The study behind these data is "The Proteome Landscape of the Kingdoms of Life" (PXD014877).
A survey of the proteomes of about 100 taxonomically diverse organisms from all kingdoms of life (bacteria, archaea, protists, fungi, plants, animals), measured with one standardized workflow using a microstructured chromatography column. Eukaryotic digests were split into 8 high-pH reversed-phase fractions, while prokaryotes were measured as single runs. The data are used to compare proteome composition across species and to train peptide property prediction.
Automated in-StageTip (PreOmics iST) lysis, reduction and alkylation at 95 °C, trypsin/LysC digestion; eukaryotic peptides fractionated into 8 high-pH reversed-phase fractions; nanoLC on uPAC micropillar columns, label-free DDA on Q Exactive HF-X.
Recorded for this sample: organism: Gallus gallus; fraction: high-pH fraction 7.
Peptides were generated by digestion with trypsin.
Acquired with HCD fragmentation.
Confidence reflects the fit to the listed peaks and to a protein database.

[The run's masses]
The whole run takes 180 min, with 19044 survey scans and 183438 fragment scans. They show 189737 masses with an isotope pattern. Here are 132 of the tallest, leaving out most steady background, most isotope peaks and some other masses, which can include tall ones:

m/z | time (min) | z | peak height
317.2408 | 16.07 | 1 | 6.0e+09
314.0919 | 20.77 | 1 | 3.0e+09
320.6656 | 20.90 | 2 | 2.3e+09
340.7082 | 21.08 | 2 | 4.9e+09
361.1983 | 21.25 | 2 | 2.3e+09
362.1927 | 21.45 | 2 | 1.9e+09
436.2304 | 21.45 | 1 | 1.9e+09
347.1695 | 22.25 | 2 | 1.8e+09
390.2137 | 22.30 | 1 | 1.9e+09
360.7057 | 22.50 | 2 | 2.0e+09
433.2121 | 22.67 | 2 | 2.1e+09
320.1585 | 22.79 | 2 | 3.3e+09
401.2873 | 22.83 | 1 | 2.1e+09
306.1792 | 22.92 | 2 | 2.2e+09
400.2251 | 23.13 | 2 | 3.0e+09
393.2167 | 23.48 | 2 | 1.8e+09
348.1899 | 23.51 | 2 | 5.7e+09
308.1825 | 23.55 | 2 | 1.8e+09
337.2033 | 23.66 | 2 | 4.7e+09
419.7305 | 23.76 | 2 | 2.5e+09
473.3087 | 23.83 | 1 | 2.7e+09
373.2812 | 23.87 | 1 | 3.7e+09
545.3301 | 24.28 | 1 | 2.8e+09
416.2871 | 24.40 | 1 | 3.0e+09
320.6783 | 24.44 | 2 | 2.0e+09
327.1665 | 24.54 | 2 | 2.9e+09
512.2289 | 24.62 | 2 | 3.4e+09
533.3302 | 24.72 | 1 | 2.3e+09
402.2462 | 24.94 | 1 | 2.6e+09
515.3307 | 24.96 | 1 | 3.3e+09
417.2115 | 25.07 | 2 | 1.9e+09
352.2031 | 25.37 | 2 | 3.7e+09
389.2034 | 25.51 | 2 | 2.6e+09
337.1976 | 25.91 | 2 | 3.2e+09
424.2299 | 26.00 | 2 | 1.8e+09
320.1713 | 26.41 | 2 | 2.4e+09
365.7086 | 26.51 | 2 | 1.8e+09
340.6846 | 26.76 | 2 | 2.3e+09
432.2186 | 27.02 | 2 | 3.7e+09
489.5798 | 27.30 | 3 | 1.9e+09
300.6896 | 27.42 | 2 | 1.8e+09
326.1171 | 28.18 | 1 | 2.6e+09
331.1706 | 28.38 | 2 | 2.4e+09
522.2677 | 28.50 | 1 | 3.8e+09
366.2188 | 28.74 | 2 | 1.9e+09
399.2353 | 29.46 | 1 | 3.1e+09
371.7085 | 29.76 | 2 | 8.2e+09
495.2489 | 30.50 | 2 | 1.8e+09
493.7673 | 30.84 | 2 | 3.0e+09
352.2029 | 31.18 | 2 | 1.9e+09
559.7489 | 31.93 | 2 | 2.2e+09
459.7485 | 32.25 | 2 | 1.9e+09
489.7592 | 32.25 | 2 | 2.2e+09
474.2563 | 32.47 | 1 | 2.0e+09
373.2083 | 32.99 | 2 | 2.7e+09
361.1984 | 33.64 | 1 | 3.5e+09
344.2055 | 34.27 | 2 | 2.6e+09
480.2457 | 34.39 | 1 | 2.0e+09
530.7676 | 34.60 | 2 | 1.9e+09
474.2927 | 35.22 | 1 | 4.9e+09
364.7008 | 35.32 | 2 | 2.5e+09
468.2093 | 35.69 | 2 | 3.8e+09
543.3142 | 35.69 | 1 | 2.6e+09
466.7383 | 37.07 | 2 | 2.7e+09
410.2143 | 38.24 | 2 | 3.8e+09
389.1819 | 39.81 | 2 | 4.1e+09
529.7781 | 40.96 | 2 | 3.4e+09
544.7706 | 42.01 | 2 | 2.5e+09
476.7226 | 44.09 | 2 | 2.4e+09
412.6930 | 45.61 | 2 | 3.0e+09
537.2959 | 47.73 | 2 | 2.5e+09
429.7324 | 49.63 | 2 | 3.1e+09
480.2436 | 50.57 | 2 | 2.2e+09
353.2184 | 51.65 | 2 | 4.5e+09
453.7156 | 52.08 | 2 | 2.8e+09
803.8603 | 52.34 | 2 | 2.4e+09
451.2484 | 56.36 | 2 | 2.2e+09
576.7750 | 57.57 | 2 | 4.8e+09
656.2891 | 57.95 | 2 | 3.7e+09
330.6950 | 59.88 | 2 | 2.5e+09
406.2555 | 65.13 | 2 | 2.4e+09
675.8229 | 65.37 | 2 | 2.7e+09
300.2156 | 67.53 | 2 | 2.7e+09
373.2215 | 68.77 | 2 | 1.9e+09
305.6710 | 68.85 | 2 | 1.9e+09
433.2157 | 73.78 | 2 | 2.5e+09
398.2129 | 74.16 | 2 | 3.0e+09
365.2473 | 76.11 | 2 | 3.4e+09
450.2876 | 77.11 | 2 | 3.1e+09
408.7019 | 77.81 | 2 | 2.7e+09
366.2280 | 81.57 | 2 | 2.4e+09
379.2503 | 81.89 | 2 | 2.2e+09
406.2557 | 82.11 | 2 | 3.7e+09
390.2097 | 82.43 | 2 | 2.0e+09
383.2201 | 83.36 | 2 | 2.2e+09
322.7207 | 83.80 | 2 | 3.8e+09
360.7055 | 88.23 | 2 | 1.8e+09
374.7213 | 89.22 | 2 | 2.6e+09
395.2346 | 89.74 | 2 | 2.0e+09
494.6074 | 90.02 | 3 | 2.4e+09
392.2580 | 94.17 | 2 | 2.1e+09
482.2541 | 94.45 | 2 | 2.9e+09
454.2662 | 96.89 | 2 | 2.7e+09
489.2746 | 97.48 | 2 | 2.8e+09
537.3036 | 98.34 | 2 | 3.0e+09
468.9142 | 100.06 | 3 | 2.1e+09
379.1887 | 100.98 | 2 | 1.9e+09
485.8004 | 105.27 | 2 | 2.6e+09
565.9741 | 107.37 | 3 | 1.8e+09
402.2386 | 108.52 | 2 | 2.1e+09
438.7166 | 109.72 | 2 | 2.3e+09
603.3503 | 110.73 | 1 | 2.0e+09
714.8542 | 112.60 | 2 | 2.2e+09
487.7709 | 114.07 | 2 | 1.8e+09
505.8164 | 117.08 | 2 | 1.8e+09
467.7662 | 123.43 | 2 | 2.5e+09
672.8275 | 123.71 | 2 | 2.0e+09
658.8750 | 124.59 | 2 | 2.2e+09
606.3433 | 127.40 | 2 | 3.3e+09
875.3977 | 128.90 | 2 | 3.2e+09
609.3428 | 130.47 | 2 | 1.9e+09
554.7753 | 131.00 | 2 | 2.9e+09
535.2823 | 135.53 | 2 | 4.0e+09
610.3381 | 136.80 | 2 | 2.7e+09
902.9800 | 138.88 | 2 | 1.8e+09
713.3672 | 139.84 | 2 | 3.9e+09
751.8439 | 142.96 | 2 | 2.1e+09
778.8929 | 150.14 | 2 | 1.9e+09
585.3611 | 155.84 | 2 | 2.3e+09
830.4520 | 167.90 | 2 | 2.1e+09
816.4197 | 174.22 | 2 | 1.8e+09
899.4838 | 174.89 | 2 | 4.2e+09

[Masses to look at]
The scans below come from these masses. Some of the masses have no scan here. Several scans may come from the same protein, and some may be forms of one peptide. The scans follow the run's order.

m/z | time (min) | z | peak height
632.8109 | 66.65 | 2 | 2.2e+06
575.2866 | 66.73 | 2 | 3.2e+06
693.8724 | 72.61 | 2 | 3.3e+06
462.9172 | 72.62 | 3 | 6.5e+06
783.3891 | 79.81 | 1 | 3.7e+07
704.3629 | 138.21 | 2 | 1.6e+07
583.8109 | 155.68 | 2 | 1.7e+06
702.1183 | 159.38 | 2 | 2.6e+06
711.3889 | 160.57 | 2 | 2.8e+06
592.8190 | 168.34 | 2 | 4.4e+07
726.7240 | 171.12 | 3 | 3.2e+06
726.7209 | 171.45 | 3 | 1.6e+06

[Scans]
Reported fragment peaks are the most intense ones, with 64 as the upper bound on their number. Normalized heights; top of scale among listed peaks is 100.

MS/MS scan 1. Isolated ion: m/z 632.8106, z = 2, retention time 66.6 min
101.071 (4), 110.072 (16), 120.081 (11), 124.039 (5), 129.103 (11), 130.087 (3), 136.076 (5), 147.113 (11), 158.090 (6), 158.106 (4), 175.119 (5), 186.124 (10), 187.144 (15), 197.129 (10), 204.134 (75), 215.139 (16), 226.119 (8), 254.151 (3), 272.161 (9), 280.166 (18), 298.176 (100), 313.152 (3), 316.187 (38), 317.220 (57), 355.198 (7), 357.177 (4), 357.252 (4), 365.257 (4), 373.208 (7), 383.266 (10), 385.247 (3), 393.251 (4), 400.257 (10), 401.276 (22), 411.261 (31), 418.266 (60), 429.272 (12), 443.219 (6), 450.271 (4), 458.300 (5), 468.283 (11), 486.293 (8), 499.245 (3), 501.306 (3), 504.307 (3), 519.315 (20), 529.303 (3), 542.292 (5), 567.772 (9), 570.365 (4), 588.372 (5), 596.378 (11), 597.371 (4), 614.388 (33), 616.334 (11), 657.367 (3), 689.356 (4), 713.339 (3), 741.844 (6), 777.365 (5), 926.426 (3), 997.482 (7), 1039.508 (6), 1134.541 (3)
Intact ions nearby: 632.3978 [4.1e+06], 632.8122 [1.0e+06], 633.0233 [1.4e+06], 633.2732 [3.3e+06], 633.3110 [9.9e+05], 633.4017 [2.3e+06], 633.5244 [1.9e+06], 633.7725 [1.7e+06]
Interpreted peaks: no assignments
Candidate: no peptide assigned

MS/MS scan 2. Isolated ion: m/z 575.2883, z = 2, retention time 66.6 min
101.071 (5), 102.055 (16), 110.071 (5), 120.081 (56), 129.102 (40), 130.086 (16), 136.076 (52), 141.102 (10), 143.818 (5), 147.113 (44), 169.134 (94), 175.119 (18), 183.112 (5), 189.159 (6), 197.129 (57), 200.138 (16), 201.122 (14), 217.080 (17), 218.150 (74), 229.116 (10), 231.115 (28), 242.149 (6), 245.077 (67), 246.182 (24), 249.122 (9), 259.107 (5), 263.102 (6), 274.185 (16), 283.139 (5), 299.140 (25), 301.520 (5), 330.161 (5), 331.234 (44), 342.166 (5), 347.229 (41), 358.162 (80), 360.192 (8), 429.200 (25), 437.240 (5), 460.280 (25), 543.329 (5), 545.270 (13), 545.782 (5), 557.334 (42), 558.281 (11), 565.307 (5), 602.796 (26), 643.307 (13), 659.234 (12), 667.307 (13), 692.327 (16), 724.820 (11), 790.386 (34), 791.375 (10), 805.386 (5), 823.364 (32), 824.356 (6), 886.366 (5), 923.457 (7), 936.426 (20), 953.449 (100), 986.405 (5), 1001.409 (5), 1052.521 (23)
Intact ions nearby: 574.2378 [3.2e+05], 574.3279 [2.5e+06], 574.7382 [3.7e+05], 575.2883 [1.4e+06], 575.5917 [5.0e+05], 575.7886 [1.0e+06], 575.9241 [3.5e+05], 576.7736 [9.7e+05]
Interpreted peaks: 790.386 (y6), 953.449 (y7), 1052.521 (y8), 197.129 (b2), 360.192 (b3), 245.077 (y2-NH3), 936.426 (y7-NH3), 169.134 (a2), 101.071 (Q immonium), 102.055 (E immonium), 120.081 (F immonium), 136.076 (Y immonium)
Candidate: PVYFQRPEN
Assignment confidence: confident
Could also be: none found

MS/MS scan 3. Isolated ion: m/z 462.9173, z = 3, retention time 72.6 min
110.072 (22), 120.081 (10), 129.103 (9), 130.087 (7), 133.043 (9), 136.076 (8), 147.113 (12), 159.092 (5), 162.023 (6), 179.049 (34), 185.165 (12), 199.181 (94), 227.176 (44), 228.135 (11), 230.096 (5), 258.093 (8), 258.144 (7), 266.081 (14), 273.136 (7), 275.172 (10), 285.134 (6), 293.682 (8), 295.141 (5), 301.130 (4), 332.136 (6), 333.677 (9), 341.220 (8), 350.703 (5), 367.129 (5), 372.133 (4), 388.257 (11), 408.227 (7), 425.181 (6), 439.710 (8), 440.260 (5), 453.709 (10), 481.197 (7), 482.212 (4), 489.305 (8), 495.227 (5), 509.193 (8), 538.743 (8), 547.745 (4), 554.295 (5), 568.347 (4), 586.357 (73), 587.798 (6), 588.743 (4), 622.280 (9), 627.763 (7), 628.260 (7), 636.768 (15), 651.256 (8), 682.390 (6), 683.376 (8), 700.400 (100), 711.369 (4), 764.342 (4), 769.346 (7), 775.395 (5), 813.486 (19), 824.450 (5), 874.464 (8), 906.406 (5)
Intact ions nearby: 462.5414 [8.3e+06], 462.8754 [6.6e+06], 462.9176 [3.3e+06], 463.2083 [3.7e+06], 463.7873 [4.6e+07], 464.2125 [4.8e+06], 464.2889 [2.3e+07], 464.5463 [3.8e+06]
Interpreted peaks: 147.113 (y1), 775.395 (y6), 874.464 (y7), 587.798 (y9^2+), 129.103 (y1-H2O), 130.087 (y1-NH3), 258.144 (y2-H2O), 185.165 (a2), 159.092 (W immonium)
Candidate: VLNWVK[+57.0215]DQAEK
Assignment confidence: doubtful
Could also be: none found

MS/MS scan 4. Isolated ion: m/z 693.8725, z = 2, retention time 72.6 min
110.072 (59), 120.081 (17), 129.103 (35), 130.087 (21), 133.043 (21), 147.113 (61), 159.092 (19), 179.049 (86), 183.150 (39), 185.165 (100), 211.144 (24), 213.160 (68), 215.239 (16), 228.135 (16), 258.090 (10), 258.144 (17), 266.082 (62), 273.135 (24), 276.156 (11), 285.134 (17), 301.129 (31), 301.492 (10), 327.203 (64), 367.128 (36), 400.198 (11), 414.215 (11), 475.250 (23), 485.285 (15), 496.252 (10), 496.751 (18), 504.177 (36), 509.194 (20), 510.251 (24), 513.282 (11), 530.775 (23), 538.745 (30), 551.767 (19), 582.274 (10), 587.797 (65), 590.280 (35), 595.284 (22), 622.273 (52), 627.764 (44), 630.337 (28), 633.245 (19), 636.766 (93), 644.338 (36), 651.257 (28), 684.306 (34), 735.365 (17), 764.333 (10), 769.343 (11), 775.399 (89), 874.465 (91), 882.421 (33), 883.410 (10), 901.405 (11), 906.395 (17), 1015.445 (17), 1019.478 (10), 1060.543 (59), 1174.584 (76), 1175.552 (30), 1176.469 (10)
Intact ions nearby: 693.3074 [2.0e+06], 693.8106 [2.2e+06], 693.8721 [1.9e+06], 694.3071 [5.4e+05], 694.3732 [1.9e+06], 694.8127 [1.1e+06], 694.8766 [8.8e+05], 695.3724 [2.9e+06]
Interpreted peaks: 147.113 (y1), 276.156 (y2), 475.250 (y4), 590.280 (y5), 775.399 (y6), 874.465 (y7), 1060.543 (y8), 530.775 (y8^2+), 1174.584 (y9), 587.797 (y9^2+), 644.338 (y10^2+), 213.160 (b2), 327.203 (b3), 513.282 (b4), 129.103 (y1-H2O), 130.087 (y1-NH3), 258.144 (y2-H2O), 496.252 (b4-NH3), 185.165 (a2), 485.285 (a4), 228.135 (int. LN), 273.135 (int. NW-CO), 301.129 (int. NW), 400.198 (int. NWV), 414.215 (int. LNW), 159.092 (W immonium)
Candidate: VLNWVK[+57.0215]DQAEK
Assignment confidence: leaning
Could also be: none found

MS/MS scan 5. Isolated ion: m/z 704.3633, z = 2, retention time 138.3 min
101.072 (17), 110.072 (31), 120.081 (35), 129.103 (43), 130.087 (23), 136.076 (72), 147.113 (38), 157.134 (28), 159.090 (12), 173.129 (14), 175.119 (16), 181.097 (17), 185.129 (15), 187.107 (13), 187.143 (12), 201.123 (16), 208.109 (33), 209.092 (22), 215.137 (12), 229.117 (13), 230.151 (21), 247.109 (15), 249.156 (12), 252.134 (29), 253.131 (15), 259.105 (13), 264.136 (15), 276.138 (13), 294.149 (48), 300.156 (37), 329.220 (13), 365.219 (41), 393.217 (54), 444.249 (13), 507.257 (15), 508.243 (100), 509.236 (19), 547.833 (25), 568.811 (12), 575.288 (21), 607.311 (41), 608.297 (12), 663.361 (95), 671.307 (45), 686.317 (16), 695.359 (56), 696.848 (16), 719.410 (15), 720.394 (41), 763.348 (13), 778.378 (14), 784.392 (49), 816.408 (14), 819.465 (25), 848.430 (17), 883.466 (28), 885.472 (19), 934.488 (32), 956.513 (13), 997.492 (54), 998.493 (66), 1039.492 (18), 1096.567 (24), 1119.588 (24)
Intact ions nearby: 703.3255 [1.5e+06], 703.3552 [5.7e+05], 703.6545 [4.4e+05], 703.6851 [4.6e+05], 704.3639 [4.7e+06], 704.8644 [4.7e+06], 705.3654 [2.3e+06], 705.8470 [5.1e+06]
Interpreted peaks: 147.113 (y1), 294.149 (y2), 393.217 (y3), 508.243 (y4), 671.307 (y5), 784.392 (y6), 883.466 (y7), 998.493 (y8), 129.103 (y1-H2O), 130.087 (y1-NH3), 230.151 (y2-CH4SO), 276.138 (y2-H2O), 329.220 (y3-CH4SO), 444.249 (y4-CH4SO), 819.465 (y7-CH4SO), 934.488 (y8-CH4SO), 208.109 (b2-H2O), 209.092 (b2-NH3), 507.257 (b5-H2O), 607.311 (b6-NH3), 719.410 (b7-H2O), 720.394 (b7-NH3), 997.492 (b9-H2O), 1096.567 (b10-H2O), 101.072 (a1), 695.359 (parent-H2O^2+), 157.134 (int. AL-CO), 185.129 (int. AL), 201.123 (int. LD-CO), 229.117 (int. LD), 247.109 (int. VM[+15.9949]), 300.156 (int. ALD), 136.076 (Y immonium)
Candidate: QPALDVLYDVM[+15.9949]K
Assignment confidence: confident
Could also be: none found

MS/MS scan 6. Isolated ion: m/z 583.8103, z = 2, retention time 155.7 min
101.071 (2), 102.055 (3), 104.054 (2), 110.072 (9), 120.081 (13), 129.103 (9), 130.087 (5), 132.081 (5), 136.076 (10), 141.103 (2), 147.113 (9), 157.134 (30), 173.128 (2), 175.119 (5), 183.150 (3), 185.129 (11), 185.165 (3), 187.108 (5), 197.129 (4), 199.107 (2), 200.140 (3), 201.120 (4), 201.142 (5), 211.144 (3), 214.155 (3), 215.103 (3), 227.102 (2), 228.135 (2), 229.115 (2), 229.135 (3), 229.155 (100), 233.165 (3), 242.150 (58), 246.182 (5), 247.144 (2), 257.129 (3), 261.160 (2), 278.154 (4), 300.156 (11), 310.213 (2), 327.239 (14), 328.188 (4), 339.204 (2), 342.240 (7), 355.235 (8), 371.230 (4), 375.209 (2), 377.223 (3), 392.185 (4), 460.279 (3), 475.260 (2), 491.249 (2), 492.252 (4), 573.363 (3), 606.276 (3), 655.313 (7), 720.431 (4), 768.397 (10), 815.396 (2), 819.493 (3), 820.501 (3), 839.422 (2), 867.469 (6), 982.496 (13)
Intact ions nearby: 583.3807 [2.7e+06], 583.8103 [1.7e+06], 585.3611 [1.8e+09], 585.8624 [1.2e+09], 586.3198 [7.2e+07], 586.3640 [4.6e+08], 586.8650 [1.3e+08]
Interpreted peaks: 147.113 (y1), 278.154 (y2), 377.223 (y3), 492.252 (y4), 655.313 (y5), 768.397 (y6), 867.469 (y7), 982.496 (y8), 185.129 (b2), 300.156 (b3), 129.103 (y1-H2O), 130.087 (y1-NH3), 157.134 (a2), 328.188 (int. LDV), 392.185 (int. LYD), 491.249 (int. DVLY), 104.054 (M immonium), 136.076 (Y immonium)
Candidate: ALDVLYDVMK
Assignment confidence: confident
Could also be: none found

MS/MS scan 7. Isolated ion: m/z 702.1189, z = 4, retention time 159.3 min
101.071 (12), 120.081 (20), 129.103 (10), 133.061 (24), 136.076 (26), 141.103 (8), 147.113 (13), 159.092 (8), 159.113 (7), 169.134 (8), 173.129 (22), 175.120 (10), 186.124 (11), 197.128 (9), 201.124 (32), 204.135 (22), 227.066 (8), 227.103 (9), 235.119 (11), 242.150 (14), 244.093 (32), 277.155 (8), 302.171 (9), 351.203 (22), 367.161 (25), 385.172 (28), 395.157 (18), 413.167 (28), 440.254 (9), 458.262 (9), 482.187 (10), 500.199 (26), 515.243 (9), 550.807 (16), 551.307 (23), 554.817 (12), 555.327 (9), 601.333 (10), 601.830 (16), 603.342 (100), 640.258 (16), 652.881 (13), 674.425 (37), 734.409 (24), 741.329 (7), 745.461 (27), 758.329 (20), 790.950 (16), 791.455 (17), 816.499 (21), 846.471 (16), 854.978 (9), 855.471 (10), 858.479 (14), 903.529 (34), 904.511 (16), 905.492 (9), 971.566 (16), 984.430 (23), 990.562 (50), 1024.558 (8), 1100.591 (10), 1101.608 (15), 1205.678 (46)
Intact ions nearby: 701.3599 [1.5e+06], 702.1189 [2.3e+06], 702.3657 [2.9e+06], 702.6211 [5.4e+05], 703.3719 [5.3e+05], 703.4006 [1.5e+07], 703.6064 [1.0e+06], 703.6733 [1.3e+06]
Interpreted peaks: 175.120 (y1), 858.479 (y7), 971.566 (y8), 554.817 (y9^2+), 1205.678 (y10), 603.342 (y10^2+), 652.881 (y11^2+), 734.409 (y12^2+), 790.950 (y13^2+), 854.978 (y14^2+), 244.093 (b2), 758.329 (b6), 984.430 (b8), 846.471 (y14-NH3^2+), 227.066 (b2-NH3), 515.243 (int. AEK[+57.0215]E), 101.071 (Q immonium), 136.076 (Y immonium), 791.455 (y13^2+ isotope)
Candidate: DQAEK[+57.0215]EPELQLYVPHLQNNTILR
Assignment confidence: tentative
Could also be: DQAEKE[+57.0215]PELQLYVPHLQNNTILR (doubtful); DQAE[+57.0215]KEPELQLYVPHLQNNTILR (doubtful)

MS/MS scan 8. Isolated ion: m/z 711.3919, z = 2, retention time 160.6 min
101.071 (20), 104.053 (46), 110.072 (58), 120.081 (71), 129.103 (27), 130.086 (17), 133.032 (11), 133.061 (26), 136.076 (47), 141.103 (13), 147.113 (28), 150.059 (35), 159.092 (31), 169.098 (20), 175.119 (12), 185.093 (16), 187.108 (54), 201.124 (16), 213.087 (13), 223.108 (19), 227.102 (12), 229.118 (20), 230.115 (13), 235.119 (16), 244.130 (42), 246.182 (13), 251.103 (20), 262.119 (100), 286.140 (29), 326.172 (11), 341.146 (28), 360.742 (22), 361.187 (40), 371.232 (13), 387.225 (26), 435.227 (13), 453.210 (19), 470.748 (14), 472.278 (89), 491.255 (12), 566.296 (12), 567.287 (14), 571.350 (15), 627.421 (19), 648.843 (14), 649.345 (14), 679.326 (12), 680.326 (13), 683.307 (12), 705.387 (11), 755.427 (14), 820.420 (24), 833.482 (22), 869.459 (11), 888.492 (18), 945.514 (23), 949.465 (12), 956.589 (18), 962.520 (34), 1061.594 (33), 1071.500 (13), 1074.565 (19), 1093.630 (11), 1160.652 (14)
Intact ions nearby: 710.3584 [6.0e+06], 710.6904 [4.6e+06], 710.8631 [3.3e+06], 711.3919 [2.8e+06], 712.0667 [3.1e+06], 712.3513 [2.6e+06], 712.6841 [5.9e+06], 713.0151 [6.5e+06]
Interpreted peaks: 147.113 (y1), 246.182 (y2), 472.278 (y4), 571.350 (y5), 833.482 (y7), 962.520 (y8), 1061.594 (y9), 1160.652 (y10), 262.119 (b2), 361.187 (b3), 129.103 (y1-H2O), 130.086 (y1-NH3), 326.172 (int. VPE), 491.255 (int. VVQ[+0.9840]Y), 120.081 (F immonium), 136.076 (Y immonium)
Candidate: FNVVQ[+0.9840]YVVPEVK
Assignment confidence: fairly confident
Could also be: none found

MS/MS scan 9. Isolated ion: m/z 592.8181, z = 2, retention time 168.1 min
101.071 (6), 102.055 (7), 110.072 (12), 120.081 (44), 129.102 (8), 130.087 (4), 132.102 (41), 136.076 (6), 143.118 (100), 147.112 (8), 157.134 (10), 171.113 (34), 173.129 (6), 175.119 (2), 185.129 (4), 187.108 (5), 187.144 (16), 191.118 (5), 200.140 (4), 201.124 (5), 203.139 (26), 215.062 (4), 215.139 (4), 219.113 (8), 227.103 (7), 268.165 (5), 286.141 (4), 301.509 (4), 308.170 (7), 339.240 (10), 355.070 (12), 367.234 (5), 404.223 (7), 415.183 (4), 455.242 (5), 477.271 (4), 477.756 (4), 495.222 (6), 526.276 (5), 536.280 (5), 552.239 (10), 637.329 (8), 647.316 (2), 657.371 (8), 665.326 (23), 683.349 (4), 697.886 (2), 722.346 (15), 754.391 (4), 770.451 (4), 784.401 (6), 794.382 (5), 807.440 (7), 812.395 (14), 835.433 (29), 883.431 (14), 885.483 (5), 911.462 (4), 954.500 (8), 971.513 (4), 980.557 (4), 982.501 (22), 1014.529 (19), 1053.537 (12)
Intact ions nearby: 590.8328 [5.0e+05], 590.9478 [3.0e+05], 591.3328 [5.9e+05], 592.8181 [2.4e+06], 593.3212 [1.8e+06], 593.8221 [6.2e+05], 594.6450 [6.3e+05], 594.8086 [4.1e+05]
Interpreted peaks: 132.102 (y1), 203.139 (y2), 657.371 (y6), 770.451 (y7), 885.483 (y8), 1014.529 (y9), 171.113 (b2), 415.183 (b4), 665.326 (b6), 722.346 (b7), 835.433 (b8), 982.501 (b9), 1053.537 (b10), 185.129 (y2-H2O), 647.316 (b6-H2O), 143.118 (a2), 637.329 (a6), 807.440 (a8), 954.500 (a9), 191.118 (int. FA-CO), 219.113 (int. FA), 308.170 (int. IHG), 455.242 (int. HGLF), 495.222 (int. EDIH), 102.055 (E immonium), 110.072 (H immonium), 120.081 (F immonium)
Candidate: AVEDIHGLFAL
Assignment confidence: confident
Could also be: none found

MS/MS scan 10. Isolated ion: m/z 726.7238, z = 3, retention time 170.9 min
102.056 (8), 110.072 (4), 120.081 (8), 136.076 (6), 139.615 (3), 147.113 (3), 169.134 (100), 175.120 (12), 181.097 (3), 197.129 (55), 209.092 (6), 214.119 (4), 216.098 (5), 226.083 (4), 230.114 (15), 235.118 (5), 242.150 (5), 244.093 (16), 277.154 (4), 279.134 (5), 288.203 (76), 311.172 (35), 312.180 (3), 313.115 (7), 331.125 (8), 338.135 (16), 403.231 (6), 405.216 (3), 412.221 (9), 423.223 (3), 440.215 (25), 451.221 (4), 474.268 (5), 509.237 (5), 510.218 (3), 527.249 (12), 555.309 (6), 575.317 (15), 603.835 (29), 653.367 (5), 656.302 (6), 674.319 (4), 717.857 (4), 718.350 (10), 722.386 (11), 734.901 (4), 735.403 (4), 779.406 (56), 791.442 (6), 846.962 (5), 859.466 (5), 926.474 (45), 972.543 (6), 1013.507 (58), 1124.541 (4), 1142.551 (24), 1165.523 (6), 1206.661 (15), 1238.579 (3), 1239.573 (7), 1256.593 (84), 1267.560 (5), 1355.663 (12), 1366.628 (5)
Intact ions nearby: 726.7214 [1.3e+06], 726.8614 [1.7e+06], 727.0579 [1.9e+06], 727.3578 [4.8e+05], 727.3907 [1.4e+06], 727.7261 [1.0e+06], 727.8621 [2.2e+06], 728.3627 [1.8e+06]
Interpreted peaks: 175.120 (y1), 288.203 (y2), 859.466 (y7), 972.543 (y8), 555.309 (y9^2+), 1206.661 (y10), 603.835 (y10^2+), 653.367 (y11^2+), 734.901 (y12^2+), 791.442 (y13^2+), 846.962 (y14-NH3^2+), 209.092 (b2-H2O), 338.135 (b3-H2O), 451.221 (b4-H2O), 102.056 (a1), 313.115 (int. N[+0.9840]NT-H2O), 331.125 (int. N[+0.9840]NT), 405.216 (int. QLY), 110.072 (H immonium), 136.076 (Y immonium), 735.403 (y12^2+ isotope)
Candidate: EPELQLYVPHLQN[+0.9840]NTILR
Assignment confidence: tentative
Could also be: EPELQLYVPHLQNN[+0.9840]TILR (doubtful); EPELQLYVPHLQ[+0.9840]NNTILR (doubtful)

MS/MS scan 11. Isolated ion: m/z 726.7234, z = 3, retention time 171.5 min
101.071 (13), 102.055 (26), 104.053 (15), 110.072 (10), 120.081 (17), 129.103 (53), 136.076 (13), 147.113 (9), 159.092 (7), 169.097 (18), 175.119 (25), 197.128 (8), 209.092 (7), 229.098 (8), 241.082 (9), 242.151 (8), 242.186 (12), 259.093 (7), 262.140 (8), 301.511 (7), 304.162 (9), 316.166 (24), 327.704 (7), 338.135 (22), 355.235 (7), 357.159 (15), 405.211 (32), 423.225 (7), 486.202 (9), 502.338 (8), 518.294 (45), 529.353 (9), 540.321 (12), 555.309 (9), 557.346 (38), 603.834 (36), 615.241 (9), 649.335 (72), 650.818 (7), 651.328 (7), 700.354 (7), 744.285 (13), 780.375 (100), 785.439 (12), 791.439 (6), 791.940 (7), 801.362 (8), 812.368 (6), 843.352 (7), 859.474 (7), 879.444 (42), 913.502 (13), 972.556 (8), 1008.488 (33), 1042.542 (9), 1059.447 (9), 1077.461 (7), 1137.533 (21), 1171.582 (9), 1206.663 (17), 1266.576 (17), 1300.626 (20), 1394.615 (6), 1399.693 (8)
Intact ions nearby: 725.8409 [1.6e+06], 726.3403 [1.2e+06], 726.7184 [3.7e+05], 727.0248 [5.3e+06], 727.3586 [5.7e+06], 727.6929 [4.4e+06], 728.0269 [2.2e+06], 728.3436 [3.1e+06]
Interpreted peaks: 175.119 (y1), 502.338 (y4), 859.474 (y7), 972.556 (y8), 555.309 (y9^2+), 1206.663 (y10), 603.834 (y10^2+), 791.439 (y13^2+), 209.092 (b2-H2O), 338.135 (b3-H2O), 102.055 (a1), 101.071 (Q immonium), 110.072 (H immonium), 136.076 (Y immonium), 791.940 (y13^2+ isotope)
Candidate: EPELQLYVPHLQNN[+0.9840]TILR
Assignment confidence: tentative
Could also be: EPELQLYVPHLQN[+0.9840]NTILR (doubtful); EPELQLYVPHLQ[+0.9840]NNTILR (doubtful)

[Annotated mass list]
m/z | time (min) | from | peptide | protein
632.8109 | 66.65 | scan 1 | no label | -
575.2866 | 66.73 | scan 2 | PVYFQRPEN | EIF3A
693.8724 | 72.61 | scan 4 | VLNWVK[+57.0215]DQAEK (uncertain) | EIF3A, if the peptide is right
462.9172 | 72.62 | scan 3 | VLNWVK[+57.0215]DQAEK (only a guess) | EIF3A, if the peptide is right
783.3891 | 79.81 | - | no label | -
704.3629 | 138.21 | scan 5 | QPALDVLYDVM[+15.9949]K | EIF3A
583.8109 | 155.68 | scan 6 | ALDVLYDVMK | EIF3A
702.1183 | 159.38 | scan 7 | DQAEK[+57.0215]EPELQLYVPHLQNNTILR (uncertain) | EIF3A, if the peptide is right
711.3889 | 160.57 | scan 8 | FNVVQ[+0.9840]YVVPEVK | EIF3A
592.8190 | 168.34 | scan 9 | AVEDIHGLFAL | EIF3A
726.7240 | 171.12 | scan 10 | EPELQLYVPHLQN[+0.9840]NTILR (site uncertain) | EIF3A
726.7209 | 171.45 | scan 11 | EPELQLYVPHLQNN[+0.9840]TILR (site uncertain) | EIF3A

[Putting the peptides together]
- Scans 2, 5, 6, 8, 9, 10 and 11: 6 peptides of Eukaryotic translation initiation factor 3 subunit A (EIF3A, A0A8V0XE72). These scans cover residues 2-10, 25-36, 252-262, 377-388 and 421-438 of its 1394 residues. Scans 3, 4 and 7 may belong here too.